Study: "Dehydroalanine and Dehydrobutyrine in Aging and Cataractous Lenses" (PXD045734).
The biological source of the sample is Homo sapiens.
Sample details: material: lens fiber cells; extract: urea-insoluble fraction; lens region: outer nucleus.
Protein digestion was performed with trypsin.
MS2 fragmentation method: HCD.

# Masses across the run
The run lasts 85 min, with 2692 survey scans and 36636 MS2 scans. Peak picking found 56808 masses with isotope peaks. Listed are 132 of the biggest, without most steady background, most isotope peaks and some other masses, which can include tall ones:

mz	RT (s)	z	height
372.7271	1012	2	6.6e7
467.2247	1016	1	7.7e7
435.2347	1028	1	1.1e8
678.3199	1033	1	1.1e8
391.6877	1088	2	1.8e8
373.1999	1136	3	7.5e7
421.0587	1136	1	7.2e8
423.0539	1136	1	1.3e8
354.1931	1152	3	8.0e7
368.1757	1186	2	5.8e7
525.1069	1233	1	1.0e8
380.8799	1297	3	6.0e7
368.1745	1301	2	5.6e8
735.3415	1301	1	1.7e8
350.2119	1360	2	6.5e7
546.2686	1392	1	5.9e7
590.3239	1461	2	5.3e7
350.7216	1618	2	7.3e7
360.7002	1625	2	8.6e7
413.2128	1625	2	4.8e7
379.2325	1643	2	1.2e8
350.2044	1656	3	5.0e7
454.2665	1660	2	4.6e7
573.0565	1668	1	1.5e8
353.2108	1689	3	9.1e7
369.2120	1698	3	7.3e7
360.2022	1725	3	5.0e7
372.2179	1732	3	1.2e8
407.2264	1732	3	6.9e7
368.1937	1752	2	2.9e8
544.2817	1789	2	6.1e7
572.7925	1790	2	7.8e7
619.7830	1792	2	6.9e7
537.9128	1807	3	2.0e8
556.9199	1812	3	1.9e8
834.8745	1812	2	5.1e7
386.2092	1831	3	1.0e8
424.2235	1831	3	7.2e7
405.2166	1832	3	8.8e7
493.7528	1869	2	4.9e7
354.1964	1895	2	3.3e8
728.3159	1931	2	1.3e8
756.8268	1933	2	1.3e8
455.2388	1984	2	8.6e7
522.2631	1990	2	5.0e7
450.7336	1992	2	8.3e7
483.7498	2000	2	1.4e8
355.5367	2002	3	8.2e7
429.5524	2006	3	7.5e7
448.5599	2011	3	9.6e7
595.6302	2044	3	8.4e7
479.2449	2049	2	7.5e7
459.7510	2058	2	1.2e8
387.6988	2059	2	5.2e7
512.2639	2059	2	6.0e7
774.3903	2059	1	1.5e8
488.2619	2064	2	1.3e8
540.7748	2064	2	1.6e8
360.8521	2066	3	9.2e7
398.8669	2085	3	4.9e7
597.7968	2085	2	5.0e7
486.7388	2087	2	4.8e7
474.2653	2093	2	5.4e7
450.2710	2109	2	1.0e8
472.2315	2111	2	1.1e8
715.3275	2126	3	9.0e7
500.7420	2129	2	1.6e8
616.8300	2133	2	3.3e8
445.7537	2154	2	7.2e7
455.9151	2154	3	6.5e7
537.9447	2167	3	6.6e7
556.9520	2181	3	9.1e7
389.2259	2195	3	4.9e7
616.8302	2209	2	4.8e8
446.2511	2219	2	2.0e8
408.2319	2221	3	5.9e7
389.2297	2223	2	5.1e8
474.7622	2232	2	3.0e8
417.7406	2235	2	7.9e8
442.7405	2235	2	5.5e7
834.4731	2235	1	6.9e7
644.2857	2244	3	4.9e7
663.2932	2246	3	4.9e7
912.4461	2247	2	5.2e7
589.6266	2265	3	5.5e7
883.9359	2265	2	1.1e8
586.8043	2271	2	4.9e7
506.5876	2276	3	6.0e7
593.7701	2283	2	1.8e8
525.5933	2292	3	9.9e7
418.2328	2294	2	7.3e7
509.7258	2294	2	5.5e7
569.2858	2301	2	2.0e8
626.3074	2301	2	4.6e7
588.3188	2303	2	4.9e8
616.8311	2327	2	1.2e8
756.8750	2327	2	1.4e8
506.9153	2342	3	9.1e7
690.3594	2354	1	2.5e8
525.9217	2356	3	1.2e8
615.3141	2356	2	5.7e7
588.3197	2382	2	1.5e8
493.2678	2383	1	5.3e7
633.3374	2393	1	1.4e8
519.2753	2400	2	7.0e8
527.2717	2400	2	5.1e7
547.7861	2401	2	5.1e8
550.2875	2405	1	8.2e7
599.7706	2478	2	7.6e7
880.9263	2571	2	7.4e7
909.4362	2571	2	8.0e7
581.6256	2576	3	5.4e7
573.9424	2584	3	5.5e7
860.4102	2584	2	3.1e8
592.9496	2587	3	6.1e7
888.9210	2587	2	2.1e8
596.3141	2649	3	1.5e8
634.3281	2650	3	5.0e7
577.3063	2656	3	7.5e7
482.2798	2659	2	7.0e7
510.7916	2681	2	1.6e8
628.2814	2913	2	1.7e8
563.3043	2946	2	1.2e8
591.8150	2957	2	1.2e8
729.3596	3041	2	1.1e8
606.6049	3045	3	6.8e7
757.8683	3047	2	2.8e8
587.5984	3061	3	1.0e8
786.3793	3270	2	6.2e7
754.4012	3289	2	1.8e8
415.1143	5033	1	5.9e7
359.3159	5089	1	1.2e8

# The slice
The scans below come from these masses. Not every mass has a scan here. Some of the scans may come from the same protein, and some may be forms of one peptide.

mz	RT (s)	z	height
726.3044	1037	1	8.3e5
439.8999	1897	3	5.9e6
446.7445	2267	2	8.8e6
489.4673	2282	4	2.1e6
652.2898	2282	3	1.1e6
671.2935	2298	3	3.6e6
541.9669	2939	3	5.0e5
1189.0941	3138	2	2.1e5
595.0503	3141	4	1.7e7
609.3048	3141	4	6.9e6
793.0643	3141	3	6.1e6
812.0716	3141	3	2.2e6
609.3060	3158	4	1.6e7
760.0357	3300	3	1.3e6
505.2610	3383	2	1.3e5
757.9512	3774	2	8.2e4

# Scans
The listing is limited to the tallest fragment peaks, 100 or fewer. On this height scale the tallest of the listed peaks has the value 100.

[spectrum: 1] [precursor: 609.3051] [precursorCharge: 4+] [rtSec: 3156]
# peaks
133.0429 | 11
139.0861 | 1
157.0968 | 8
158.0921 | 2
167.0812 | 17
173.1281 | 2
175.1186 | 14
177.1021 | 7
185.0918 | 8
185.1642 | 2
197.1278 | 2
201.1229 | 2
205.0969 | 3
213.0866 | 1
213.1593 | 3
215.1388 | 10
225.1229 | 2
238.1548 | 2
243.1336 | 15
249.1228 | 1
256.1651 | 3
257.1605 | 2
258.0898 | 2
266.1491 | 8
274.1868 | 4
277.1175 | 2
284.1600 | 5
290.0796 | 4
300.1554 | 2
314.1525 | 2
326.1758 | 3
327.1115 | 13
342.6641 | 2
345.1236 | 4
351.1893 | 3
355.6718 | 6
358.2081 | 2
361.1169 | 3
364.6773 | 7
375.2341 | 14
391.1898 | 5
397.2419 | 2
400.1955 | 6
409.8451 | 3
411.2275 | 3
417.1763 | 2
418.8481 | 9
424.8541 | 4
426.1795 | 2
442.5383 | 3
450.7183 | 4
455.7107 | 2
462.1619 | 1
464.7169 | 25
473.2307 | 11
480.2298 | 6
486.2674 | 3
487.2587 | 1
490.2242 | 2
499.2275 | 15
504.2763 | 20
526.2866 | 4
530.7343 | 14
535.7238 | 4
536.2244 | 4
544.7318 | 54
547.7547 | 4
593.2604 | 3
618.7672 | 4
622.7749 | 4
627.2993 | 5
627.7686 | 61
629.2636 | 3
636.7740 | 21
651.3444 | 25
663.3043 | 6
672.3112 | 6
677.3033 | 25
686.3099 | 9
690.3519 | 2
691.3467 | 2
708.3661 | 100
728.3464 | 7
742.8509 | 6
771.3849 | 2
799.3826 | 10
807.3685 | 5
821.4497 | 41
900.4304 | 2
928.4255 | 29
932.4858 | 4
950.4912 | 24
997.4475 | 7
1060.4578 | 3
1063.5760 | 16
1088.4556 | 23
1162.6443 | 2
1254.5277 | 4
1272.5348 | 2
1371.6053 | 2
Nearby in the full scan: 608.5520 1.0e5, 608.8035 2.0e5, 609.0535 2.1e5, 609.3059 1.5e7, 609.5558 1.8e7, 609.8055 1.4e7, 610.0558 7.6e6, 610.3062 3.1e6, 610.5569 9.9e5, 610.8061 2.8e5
Identified fragments:
  708.3661 y_6
  627.7686 b_10-18^2
  544.7318 b_8^2
  821.4497 y_7
  928.4255 b_7
  651.3444 y_5
  677.3033 b_11-18^2
  464.7169 b_7^2
  950.4912 y_8
  1088.4556 b_8
  636.7740 b_10^2
  504.2763 y_4
  167.0812 internal PS-18
  1063.5760 y_9
  243.1336 internal LE
  175.1186 y_1
  375.2341 y_3
  327.1115 internal C[+57.0215]PS-18
  133.0429 Imm-C(cam)
  215.1388 internal LE-28
  799.3826 b_6
  686.3099 b_11^2
  185.0918 internal PS
  266.1491 internal PSV-18
  157.0968 internal PS-28
  728.3464 b_5
  177.1021 internal GF-28
  364.6773 b_5^2
  400.1955 b_6^2
  355.6718 b_5-18^2
  742.8509 b_12^2
  480.2298 b_3
  627.2993 b_4
  284.1600 internal PSV
  807.3685 b_13^2
  391.1898 b_6-18^2
  536.2244 b_8-18^2 iso1
  535.7238 b_8-18^2
  1254.5277 b_10-18
  345.1236 internal C[+57.0215]PS
  526.2866 internal PSVLE
  932.4858 y_8-18
  424.8541 b_10^3
  290.0796 internal EC[+57.0215]
  274.1868 y_2
  361.1169 internal AEC[+57.0215]
  411.2275 y_7^2
  486.2674 y_4-18
  351.1893 b_2
  205.0969 internal GF
  1060.4578 a_8
  593.2604 b_9^2
  213.1593 internal VL
  326.1758 y_5^2
  1371.6053 b_11
  358.2081 y_3-17
  185.1642 internal VL-28
  1162.6443 y_10
  397.2419 internal PSVL
  314.1525 b_4^2
  277.1175 internal EF
  173.1281 internal TV-28
  225.1229 internal LE-18
  201.1229 internal TV
  300.1554 internal ELG
  258.0898 internal C[+57.0215]P
  900.4304 a_7
  158.0921 y_1-17
  690.3519 y_6-18
  771.3849 a_6
  257.1605 y_2-17
  455.7107 b_7-18^2
  1272.5348 b_10
  462.1619 internal TAEC[+57.0215]
  249.1228 internal FT
Top hit: RH[+57.0215]EFTAEC[+57.0215]PSVLELGFETVR
Confidence: 35%
Other candidates: [+57.0215]-RHEFTAEC[+57.0215]PSVLELGFETVR, probability 35%
From: Beta-crystallin A4 (CRYBA4, P53673), if the peptide is right

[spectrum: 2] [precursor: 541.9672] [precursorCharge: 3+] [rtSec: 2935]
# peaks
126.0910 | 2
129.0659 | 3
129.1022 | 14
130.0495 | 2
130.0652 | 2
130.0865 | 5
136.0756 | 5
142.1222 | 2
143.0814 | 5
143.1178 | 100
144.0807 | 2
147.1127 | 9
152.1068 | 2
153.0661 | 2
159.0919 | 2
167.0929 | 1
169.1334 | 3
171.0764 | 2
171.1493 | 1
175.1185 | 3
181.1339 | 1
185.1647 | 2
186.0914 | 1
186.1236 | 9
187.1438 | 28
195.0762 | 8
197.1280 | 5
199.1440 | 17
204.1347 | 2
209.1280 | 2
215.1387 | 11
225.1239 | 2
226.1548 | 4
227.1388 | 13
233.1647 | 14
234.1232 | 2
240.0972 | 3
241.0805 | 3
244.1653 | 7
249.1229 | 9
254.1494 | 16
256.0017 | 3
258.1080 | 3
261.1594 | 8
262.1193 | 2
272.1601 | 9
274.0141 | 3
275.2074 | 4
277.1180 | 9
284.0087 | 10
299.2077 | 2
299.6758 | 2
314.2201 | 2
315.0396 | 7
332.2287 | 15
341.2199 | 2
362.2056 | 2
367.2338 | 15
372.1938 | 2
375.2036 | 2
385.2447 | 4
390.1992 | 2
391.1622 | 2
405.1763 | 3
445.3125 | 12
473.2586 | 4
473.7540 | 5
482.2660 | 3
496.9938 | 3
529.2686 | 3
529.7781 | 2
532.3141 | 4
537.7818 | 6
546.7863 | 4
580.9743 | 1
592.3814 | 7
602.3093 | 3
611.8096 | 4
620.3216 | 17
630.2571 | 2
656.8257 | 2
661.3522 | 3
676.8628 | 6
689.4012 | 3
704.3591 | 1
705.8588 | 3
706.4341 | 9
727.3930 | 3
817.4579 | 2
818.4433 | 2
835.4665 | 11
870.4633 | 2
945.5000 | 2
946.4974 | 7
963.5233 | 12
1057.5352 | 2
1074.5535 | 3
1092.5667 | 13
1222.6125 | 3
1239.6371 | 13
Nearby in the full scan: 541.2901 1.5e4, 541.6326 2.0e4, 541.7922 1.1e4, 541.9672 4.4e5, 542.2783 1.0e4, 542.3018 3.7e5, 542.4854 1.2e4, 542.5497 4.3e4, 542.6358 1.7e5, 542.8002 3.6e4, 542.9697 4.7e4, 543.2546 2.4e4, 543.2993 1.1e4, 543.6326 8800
Identified fragments:
  143.1178 a_1
  187.1438 internal TI-28
  620.3216 y_10^2
  254.1494 b_2-18
  367.2338 b_3-18
  332.2287 y_3
  129.1022 y_1-18
  233.1647 internal IF-28
  1239.6371 y_10
  1092.5667 y_9
  963.5233 y_8
  445.3125 y_4
  835.4665 y_7
  215.1387 internal TI
  249.1229 internal FE-28
  147.1127 y_1
  272.1601 b_2
  186.1236 internal GK
  277.1180 internal FE
  261.1594 internal IF
  946.4974 y_8-17
  244.1653 a_2
  592.3814 y_5
  676.8628 y_11^2
  537.7818 y_9-18^2
  473.7540 y_8-17^2
  130.0865 y_1-17
  197.1280 internal TI-18
  546.7863 y_9^2
  385.2447 b_3
  611.8096 y_10-17^2
  532.3141 b_4
  275.2074 y_2
  473.2586 y_8-18^2
  258.1080 internal EQ
  405.1763 internal FEQ
  240.0972 internal EQ-18
  727.3930 y_12^2
  1222.6125 y_10-17
  661.3522 b_5
  1074.5535 y_9-18
  482.2660 y_8^2
  689.4012 y_6-17
  818.4433 y_7-17
  262.1193 internal NF
  299.2077 internal LGK
  390.1992 internal IFE
  362.2056 internal TIF
  817.4579 y_7-18
  234.1232 internal NF-28
  372.1938 internal IFE-18
  314.2201 y_3-18
  375.2036 internal NFL
  391.1622 internal ENF
Top hit: [+57.0215]-LTIFEQENFLGKK
Confidence: 85%
From: Beta-crystallin A4 (CRYBA4, P53673)

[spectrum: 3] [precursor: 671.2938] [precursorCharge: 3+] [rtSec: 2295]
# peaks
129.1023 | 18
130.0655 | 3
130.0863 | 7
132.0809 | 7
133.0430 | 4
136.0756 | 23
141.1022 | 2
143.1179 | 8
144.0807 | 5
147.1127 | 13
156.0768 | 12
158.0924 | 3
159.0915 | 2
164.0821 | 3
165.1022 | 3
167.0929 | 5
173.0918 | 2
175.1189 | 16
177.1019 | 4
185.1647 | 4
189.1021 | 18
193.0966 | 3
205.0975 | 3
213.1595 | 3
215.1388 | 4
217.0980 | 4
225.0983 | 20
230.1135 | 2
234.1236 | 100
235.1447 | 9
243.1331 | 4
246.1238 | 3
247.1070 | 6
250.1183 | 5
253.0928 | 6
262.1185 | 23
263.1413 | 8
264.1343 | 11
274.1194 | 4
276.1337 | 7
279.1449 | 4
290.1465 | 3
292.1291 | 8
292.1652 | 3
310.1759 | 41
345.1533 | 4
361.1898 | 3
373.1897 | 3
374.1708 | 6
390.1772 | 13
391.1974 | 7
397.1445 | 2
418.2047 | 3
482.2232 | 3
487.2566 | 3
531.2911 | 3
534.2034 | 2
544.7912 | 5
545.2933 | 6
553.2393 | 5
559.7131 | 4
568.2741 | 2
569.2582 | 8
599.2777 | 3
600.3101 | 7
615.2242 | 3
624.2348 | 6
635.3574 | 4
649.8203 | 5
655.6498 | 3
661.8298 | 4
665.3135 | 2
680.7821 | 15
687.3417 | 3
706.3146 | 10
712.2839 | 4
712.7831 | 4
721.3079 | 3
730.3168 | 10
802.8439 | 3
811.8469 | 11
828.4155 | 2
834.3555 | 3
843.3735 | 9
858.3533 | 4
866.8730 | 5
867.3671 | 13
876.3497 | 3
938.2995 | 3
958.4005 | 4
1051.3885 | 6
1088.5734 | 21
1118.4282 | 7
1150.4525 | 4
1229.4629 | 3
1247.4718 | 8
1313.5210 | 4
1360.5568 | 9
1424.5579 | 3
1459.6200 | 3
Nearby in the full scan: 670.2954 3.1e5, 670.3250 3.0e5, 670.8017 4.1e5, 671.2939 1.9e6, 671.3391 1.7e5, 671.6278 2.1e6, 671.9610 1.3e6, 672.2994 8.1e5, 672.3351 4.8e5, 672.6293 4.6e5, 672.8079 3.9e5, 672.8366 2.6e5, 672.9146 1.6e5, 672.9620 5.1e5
Identified fragments:
  234.1236 a_2
  310.1759 y_2
  262.1185 b_2
  136.0756 Imm-Y
  225.0983 internal HS
  129.1023 y_1-18
  680.7821 y_11^2
  867.3671 y_14-17^2
  390.1772 b_3
  147.1127 y_1
  811.8469 y_13^2
  264.1343 internal QY-28
  706.3146 y_6
  730.3168 y_12^2
  843.3735 y_7
  1360.5568 y_11
  569.2582 y_5
  292.1291 internal QY
  1247.4718 y_10
  276.1337 internal FQ
  130.0863 y_1-17
  391.1974 internal QYV
  1118.4282 y_9
  624.2348 y_10^2
  253.0928 internal DH
  553.2393 b_4
  866.8730 y_14-18^2
  243.1331 internal LE
  215.1388 internal LE-28
  133.0430 Imm-C(cam)
  559.7131 y_9^2
  185.1647 internal VL-28
  958.4005 y_8
  482.2232 y_4
  1459.6200 y_12
  802.8439 y_13-18^2
  292.1652 y_2-18
  721.3079 y_12-18^2
  213.1595 internal VL
  1229.4629 y_10-18
  397.1445 internal HSGD
Top hit: [+57.0215]-GFQYVLEC[+57.0215]DHHSGDYK
Confidence: 70%
From: Beta-crystallin A4 (CRYBA4, P53673), if the peptide is right

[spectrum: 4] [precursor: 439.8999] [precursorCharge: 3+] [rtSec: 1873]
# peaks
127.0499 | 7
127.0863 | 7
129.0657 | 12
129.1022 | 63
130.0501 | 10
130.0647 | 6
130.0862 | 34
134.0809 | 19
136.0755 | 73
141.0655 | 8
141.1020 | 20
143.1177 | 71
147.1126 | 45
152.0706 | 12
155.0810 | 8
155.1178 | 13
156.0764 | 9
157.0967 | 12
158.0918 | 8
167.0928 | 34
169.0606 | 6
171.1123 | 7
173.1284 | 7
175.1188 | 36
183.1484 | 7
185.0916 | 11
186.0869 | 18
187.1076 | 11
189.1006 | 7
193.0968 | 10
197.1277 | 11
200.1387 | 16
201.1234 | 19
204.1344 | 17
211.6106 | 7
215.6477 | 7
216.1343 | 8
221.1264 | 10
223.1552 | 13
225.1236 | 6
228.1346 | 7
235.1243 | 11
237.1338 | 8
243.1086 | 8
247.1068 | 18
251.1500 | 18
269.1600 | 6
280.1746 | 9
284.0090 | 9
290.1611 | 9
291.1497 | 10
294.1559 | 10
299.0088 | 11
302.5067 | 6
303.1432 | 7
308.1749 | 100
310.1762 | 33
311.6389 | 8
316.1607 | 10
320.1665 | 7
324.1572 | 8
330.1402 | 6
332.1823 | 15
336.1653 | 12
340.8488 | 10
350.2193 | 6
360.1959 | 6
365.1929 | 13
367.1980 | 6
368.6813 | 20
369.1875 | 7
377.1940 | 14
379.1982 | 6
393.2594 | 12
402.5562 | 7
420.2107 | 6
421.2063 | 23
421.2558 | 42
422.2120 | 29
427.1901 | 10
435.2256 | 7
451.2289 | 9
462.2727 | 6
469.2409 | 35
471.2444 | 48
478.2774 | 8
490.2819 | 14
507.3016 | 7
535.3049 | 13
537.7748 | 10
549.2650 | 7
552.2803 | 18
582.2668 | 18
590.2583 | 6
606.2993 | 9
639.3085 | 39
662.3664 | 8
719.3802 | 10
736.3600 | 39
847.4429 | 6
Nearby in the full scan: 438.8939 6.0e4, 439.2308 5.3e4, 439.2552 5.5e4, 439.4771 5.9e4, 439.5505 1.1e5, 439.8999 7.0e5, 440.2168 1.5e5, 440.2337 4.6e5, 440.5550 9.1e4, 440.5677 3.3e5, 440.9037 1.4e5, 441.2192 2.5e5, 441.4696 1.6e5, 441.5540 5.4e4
Identified fragments:
  129.1022 y_1-18
  147.1126 y_1
  130.0862 y_1-17
  129.0657 b_2
  291.1497 b_5-18^2
  719.3802 y_5
  606.2993 y_4
  360.1959 y_5^2
Top hit: AGQRWIK[+57.0215]C[+57.0215]NK
Confidence: 25%
Other candidates: [+57.0215]-AGQRWIKC[+57.0215]NK, probability 10%
From: Titin (TTN, Q8WZ42), if the peptide is right

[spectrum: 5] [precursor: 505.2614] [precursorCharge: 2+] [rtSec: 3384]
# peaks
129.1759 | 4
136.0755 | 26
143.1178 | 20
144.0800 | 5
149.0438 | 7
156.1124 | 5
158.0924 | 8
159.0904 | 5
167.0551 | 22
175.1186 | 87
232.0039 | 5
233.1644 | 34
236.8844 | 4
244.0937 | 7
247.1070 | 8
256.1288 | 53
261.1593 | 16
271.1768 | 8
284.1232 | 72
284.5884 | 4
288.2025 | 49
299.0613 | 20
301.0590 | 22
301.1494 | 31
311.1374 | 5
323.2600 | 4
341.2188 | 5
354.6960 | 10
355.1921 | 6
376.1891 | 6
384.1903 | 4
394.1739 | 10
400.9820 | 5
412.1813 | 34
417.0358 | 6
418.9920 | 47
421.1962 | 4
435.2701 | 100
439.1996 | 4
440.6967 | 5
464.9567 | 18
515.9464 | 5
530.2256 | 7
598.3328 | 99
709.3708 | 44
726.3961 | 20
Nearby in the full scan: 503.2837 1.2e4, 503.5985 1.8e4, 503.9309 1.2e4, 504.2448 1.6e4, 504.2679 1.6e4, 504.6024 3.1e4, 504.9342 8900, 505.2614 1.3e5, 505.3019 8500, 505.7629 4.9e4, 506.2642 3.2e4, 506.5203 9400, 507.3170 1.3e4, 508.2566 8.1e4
Identified fragments: nothing assigned
Top hit: none found

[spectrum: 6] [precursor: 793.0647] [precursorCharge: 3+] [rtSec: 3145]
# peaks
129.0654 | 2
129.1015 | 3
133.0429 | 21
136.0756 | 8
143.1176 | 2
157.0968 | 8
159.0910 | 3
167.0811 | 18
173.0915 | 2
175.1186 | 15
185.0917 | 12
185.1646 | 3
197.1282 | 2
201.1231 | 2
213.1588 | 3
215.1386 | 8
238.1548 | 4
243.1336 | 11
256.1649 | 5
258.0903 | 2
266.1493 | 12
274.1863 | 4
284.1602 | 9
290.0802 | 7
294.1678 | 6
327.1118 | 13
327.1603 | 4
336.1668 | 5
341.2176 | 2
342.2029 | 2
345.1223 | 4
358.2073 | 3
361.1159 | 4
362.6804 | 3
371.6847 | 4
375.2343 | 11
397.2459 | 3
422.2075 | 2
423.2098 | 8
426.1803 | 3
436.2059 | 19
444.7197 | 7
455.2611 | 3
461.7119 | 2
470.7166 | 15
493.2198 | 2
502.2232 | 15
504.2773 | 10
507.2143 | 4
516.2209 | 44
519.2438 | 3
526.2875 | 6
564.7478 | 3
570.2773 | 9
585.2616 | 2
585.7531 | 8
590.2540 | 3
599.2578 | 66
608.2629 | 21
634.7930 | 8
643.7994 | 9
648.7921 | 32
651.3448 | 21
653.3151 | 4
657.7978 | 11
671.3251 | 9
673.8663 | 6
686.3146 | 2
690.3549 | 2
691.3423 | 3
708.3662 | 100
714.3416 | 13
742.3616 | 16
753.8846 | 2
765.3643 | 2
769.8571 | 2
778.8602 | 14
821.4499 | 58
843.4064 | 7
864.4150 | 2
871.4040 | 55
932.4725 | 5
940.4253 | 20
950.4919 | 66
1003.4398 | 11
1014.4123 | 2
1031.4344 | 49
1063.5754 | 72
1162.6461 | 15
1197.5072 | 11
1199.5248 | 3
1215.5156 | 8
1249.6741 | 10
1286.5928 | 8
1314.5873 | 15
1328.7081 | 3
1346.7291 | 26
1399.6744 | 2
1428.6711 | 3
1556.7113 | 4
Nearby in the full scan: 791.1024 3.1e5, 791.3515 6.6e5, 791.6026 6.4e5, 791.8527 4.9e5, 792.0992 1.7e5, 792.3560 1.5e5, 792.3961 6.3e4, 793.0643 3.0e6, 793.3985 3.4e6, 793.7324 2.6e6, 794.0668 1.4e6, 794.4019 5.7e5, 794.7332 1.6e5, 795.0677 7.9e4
Identified fragments:
  708.3662 y_6
  1063.5754 y_9
  950.4919 y_8
  599.2578 b_10-18^2
  821.4499 y_7
  871.4040 b_7
  1031.4344 b_8
  516.2209 b_8^2
  648.7921 b_11-18^2
  1346.7291 y_12
  608.2629 b_10^2
  133.0429 Imm-C(cam)
  651.3448 y_5
  436.2059 b_7^2
  167.0811 internal PS-18
  742.3616 b_6
  1314.5873 b_11
  175.1186 y_1
  1162.6461 y_10
  778.8602 b_13^2
  327.1118 internal C[+57.0215]PS-18
  714.3416 b_12^2
  266.1493 internal PSV-18
  185.0917 internal PS
  1003.4398 a_8
  243.1336 internal LE
  375.2343 y_3
  657.7978 b_11^2
  1197.5072 b_10-18
  504.2773 y_4
  1249.6741 y_11
  284.1602 internal PSV
  570.2773 b_4
  671.3251 b_5
  1215.5156 b_10
  215.1386 internal LE-28
  157.0968 internal PS-28
  423.2098 b_3
  1286.5928 a_11
  843.4064 a_7
  290.0802 internal EC[+57.0215]
  526.2875 internal PSVLE
  673.8663 y_12^2
  294.1678 b_2
  336.1668 b_5^2
  327.1603 b_5-18^2
  345.1223 internal C[+57.0215]PS
  371.6847 b_6^2
  653.3151 b_5-18
  507.2143 b_8-18^2
  274.1863 y_2
  1556.7113 b_13
  361.1159 internal AEC[+57.0215]
  213.1588 internal VL
  397.2459 internal PSVL
  362.6804 b_6-18^2
  564.7478 b_9^2
  358.2073 y_3-17
  185.1646 internal VL-28
  1328.7081 y_12-18
  691.3423 y_6-17
  201.1231 internal TV
  258.0903 internal C[+57.0215]P
  1014.4123 b_8-17
  769.8571 b_13-18^2
  342.2029 internal VLE
  690.3549 y_6-18
  173.0915 internal TA
  753.8846 y_13^2
Top hit: RHEFTAEC[+57.0215]PSVLELGFETVR
Confidence: 99%
From: Beta-crystallin A4 (CRYBA4, P53673)

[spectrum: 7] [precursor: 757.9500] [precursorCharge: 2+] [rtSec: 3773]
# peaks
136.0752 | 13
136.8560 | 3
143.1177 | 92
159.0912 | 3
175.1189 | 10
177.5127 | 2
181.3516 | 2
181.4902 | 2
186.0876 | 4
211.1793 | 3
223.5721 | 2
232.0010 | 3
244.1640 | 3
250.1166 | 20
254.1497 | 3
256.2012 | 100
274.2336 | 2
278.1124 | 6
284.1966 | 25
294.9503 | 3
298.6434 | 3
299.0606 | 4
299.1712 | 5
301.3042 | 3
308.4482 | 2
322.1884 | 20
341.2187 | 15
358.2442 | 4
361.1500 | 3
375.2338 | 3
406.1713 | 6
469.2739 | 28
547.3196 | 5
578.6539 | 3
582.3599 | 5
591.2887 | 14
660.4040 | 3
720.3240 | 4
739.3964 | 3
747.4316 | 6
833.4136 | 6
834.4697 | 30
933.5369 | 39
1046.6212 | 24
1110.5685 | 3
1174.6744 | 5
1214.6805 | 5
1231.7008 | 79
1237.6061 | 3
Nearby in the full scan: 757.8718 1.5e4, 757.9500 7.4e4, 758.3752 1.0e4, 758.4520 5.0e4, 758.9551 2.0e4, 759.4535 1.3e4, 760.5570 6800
Identified fragments:
  256.2012 a_2
  143.1177 a_1
  1231.7008 y_12
  933.5369 y_9
  834.4697 y_8
  469.2739 b_4
  284.1966 b_2
  1046.6212 y_10
  341.2187 b_3
  175.1189 y_1
  747.4316 y_7
  1214.6805 y_12-17
  582.3599 b_5
  299.1712 internal IGQ
  1174.6744 y_11
  547.3196 y_5
  186.0876 internal GQ
  660.4040 y_6
  375.2338 y_3
Top hit: [+57.0215]-LIGQIVSSITASLR
Confidence: 65%
From: Tubulin alpha-1A chain (TUBA1A, Q71U36) (or a close relative), if the peptide is right

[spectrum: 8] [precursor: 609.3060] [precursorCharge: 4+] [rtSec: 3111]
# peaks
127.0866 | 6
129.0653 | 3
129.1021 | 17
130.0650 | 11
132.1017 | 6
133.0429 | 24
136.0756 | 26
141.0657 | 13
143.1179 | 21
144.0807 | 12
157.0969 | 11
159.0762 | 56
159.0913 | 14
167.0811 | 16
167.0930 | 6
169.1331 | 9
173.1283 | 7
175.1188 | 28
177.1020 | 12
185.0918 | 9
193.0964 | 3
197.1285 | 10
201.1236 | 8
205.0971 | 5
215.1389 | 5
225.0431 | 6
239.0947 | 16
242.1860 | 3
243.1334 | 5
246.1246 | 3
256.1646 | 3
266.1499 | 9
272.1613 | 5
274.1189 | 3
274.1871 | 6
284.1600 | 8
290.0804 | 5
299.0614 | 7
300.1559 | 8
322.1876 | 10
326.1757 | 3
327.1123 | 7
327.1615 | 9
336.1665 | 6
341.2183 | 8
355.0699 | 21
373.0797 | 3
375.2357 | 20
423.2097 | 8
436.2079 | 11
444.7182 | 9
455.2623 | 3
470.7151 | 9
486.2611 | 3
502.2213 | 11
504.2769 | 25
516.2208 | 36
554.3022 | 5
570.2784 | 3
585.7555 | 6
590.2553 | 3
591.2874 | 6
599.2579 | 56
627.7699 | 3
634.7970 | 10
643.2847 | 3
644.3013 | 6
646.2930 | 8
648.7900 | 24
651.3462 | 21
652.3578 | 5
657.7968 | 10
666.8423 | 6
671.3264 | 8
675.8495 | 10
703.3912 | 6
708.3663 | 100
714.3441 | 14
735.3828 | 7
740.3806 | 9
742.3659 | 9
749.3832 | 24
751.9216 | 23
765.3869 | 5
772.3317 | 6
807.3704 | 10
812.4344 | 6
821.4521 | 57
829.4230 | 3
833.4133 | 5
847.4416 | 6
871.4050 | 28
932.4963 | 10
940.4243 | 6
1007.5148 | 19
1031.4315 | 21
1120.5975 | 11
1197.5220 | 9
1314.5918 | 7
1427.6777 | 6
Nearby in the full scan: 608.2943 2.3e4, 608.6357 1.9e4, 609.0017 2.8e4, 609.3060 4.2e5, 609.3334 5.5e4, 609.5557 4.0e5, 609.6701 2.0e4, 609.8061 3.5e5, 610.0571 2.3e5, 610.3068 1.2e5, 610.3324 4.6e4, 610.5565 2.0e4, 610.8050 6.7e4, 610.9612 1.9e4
Relative to scan 6, this peptide measures about 57.02 Da heavier. Recurring here: that scan's b_12^2, y_1, y_2, y_3, y_4, y_5, y_6 and y_7. Shifted by that mass, divided by the ion's charge: scan 6's b_13^2 to 807.3704, y_8 to 1007.5148, y_9 to 1120.5975.
Identified fragments:
  708.3663 y_6
  821.4521 y_7
  599.2579 b_10-18^2
  516.2208 b_8^2
  175.1188 y_1
  871.4050 b_7
  504.2769 y_4
  648.7900 b_11-18^2
  133.0429 Imm-C(cam)
  651.3462 y_5
  1031.4315 b_8
  375.2357 y_3
  1007.5148 y_8
  167.0811 internal PS-18
  714.3441 b_12^2
  177.1020 internal GF-28
  436.2079 b_7^2
  1120.5975 y_9
  157.0969 internal PS-28
  657.7968 b_11^2
  807.3704 b_13^2
  266.1499 internal PSV-18
  185.0918 internal PS
  327.1615 b_5-18^2
  742.3659 b_6
  300.1559 internal LE[+57.0215]
  671.3264 b_5
  201.1236 internal TV
  423.2097 b_3
  284.1600 internal PSV
  1314.5918 b_11
  173.1283 internal TV-28
  336.1665 b_5^2
  1427.6777 b_12
  274.1871 y_2
  290.0804 internal EC[+57.0215]
  272.1613 internal LE[+57.0215]-28
  205.0971 internal GF
  570.2784 b_4
  326.1757 y_5^2
Top hit: RHEFTAEC[+57.0215]PSVLE[+57.0215]LGFETVR
Confidence: 90%
From: Beta-crystallin A4 (CRYBA4, P53673)

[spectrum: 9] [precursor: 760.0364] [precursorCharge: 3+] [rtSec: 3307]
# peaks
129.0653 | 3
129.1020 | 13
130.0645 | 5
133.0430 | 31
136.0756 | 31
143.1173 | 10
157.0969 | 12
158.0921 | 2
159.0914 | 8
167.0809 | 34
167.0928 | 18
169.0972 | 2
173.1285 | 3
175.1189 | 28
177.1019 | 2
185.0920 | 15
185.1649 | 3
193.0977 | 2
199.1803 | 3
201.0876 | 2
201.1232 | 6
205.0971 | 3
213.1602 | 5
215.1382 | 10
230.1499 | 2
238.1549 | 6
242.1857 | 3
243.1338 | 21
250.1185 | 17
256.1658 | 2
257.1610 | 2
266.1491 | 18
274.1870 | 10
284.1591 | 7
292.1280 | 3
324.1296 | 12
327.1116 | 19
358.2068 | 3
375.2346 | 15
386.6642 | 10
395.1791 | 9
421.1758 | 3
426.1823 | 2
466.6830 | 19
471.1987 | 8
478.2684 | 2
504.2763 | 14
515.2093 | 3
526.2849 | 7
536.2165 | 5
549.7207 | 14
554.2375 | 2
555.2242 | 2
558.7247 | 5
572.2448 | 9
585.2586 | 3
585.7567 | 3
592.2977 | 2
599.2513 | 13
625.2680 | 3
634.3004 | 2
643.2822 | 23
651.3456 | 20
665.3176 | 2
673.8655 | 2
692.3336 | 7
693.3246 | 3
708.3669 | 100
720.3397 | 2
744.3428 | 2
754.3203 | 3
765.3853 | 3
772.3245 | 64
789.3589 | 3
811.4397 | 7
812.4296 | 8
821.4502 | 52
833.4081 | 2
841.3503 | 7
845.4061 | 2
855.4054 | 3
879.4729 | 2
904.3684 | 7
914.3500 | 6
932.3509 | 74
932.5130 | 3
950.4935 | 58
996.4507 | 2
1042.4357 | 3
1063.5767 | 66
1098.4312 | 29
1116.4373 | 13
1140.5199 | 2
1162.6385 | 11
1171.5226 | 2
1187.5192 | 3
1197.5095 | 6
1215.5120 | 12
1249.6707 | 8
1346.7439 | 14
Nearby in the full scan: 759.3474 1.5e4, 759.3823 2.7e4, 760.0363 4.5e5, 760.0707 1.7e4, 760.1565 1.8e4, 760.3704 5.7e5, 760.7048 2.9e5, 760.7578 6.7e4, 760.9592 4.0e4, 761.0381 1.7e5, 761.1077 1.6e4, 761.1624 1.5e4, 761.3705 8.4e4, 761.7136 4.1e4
Identified fragments:
  708.3669 y_6
  932.3509 b_7
  1063.5767 y_9
  772.3245 b_6
  950.4935 y_8
  821.4502 y_7
  167.0809 internal PS-18
  133.0430 Imm-C(cam)
  1098.4312 b_9-18
  175.1189 y_1
  643.2822 b_5
  243.1338 internal LE
  651.3456 y_5
  466.6830 b_7^2
  167.0928 a_1
  266.1491 internal PSV-18
  375.2346 y_3
  185.0920 internal PS
  549.7207 b_9-18^2
  504.2763 y_4
  599.2513 b_10-18^2
  1116.4373 b_9
  1215.5120 b_10
  157.0969 internal PS-28
  324.1296 b_2
  1162.6385 y_10
  215.1382 internal LE-28
  386.6642 b_6^2
  274.1870 y_2
  572.2448 b_4
  1249.6707 y_11
  471.1987 b_3
  284.1591 internal PSV
  526.2849 internal PSVLE
  914.3500 b_7-18
  201.1232 internal TV
  558.7247 b_9^2
  213.1602 internal VL
  625.2680 b_5-18
  358.2068 y_3-17
  173.1285 internal TV-28
  205.0971 internal GF
  185.1649 internal VL-28
  515.2093 b_8^2
  754.3203 b_6-18
  1187.5192 a_10
  673.8655 y_12^2
  257.1610 y_2-17
  177.1019 internal GF-28
  845.4061 y_15-17^2
  201.0876 internal AE
  158.0921 y_1-17
  554.2375 b_4-18
Top hit: [+57.0215]-HEFTAEC[+57.0215]PSVLELGFETVR
Confidence: 35%
Other candidates: H[+57.0215]EFTAEC[+57.0215]PSVLELGFETVR, probability 30%; HE[+57.0215]FTAEC[+57.0215]PSVLELGFETVR, probability 10%
From: Beta-crystallin A4 (CRYBA4, P53673), if the peptide is right

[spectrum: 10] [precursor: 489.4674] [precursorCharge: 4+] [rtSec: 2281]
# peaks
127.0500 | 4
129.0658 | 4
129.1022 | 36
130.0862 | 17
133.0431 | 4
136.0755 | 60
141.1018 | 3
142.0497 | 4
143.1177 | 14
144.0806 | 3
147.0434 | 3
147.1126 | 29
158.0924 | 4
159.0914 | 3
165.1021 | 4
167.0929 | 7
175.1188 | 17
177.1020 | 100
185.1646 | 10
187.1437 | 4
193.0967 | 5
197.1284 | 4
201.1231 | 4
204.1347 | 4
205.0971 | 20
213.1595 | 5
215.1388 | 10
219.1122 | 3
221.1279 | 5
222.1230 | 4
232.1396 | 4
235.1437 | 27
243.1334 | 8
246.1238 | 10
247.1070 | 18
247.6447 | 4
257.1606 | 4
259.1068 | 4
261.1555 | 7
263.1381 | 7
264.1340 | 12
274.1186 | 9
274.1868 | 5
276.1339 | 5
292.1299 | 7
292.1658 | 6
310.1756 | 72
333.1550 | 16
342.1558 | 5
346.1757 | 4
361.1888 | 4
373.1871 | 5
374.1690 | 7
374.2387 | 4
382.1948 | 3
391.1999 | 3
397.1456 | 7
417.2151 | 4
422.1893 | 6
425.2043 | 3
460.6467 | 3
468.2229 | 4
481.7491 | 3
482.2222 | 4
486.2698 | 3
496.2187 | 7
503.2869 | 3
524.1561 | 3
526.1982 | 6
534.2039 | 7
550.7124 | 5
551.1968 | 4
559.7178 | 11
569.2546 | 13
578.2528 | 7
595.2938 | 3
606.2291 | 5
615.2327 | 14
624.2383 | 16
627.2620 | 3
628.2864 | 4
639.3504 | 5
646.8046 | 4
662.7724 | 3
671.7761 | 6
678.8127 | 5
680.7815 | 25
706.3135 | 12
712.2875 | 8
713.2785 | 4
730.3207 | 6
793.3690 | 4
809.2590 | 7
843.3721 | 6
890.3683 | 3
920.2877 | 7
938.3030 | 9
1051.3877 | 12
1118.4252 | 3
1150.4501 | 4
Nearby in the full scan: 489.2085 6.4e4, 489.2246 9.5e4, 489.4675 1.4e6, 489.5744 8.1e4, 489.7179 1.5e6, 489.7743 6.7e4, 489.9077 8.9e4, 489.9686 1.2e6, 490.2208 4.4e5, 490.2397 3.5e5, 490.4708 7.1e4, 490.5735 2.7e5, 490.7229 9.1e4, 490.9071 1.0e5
Identified fragments:
  177.1020 a_2
  310.1756 y_2
  136.0755 Imm-Y
  129.1022 y_1-18
  147.1126 y_1
  235.1437 internal YV-28
  680.7815 y_11^2
  205.0971 b_2
  130.0862 y_1-17
  624.2383 y_10^2
  333.1550 b_3
  615.2327 y_10-18^2
  569.2546 y_5
  264.1340 internal QY-28
  706.3135 y_6
  559.7178 y_9^2
  215.1388 internal LE-28
  185.1646 internal VL-28
  243.1334 internal LE
  397.1456 internal HSGD
  496.2187 b_4
  263.1381 internal YV
  292.1299 internal QY
  422.1893 y_7^2
  292.1658 y_2-18
  730.3207 y_12^2
  843.3721 y_7
  671.7761 y_11-18^2
  550.7124 y_9-18^2
  213.1595 internal VL
  276.1339 internal FQ
  482.2222 y_4
  133.0431 Imm-C(cam)
  468.2229 a_4
  1118.4252 y_9
  391.1999 internal QYV
  425.2043 y_3
Top hit: GFQYVLEC[+57.0215]DHHSGDYK
Confidence: 99%
From: Beta-crystallin A4 (CRYBA4, P53673)

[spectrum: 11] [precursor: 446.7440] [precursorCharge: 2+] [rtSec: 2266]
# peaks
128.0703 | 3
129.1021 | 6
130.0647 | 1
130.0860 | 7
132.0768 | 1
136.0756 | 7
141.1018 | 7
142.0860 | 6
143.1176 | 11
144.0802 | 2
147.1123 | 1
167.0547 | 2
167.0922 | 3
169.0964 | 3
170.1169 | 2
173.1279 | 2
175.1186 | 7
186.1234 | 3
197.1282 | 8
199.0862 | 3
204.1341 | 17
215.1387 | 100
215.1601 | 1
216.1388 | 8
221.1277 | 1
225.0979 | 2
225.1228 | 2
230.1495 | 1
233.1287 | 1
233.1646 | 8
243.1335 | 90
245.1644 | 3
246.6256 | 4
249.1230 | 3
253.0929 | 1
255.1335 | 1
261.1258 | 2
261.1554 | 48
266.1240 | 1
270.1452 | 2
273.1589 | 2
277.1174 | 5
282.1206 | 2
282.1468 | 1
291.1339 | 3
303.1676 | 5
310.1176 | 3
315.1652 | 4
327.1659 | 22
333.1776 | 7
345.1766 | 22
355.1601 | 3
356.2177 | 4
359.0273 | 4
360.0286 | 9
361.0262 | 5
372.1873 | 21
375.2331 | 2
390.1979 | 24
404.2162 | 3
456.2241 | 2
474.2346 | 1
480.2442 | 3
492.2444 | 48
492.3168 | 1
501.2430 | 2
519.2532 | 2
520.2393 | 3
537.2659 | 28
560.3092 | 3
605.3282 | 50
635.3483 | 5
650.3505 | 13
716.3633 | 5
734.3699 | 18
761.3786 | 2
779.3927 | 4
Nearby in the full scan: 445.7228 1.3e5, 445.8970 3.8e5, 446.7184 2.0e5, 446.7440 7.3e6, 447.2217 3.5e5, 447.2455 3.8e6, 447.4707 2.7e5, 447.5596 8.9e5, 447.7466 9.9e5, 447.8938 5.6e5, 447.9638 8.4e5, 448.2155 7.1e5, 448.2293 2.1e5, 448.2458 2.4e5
Identified fragments:
  215.1387 a_2
  243.1335 b_2
  390.1979 b_3
  372.1873 b_3-18
  650.3505 y_5
  130.0860 y_1-17
  129.1021 y_1-18
  779.3927 y_6
  761.3786 y_6-18
  225.1228 b_2-18
  147.1123 y_1
Top hit: IEFINEK
Confidence: 50%
Other candidates: LQ[+0.9840]FEVQK, probability 5%

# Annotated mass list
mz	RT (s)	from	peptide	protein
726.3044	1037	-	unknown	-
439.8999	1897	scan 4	AGQRWIK[+57.0215]C[+57.0215]NK (only a guess)	TTN, if the peptide is right
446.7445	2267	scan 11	IEFINEK (uncertain)	-
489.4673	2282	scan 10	GFQYVLEC[+57.0215]DHHSGDYK	CRYBA4
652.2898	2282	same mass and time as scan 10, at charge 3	GFQYVLEC[+57.0215]DHHSGDYK	CRYBA4
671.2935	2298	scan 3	[+57.0215]-GFQYVLEC[+57.0215]DHHSGDYK (uncertain)	CRYBA4, if the peptide is right
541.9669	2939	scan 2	[+57.0215]-LTIFEQENFLGKK	CRYBA4
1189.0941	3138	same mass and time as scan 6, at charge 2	RHEFTAEC[+57.0215]PSVLELGFETVR	CRYBA4
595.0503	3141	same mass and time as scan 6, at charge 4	RHEFTAEC[+57.0215]PSVLELGFETVR	CRYBA4
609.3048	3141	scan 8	RHEFTAEC[+57.0215]PSVLE[+57.0215]LGFETVR	CRYBA4
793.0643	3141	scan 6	RHEFTAEC[+57.0215]PSVLELGFETVR	CRYBA4
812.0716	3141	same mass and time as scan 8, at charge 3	RHEFTAEC[+57.0215]PSVLE[+57.0215]LGFETVR	CRYBA4
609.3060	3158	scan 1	RH[+57.0215]EFTAEC[+57.0215]PSVLELGFETVR (only a guess)	CRYBA4, if the peptide is right
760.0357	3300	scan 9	[+57.0215]-HEFTAEC[+57.0215]PSVLELGFETVR (only a guess)	CRYBA4, if the peptide is right
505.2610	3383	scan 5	unknown	-
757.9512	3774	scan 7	[+57.0215]-LIGQIVSSITASLR (uncertain)	TUBA1A (or a close relative), if the peptide is right

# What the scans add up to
- Scans 2, 6, 8 and 10: 3 peptides of Beta-crystallin A4 (CRYBA4, P53673). These scans cover residues 26-45, 107-119 and 159-174 of its 196 residues. Scans 1, 3 and 9 may belong here too.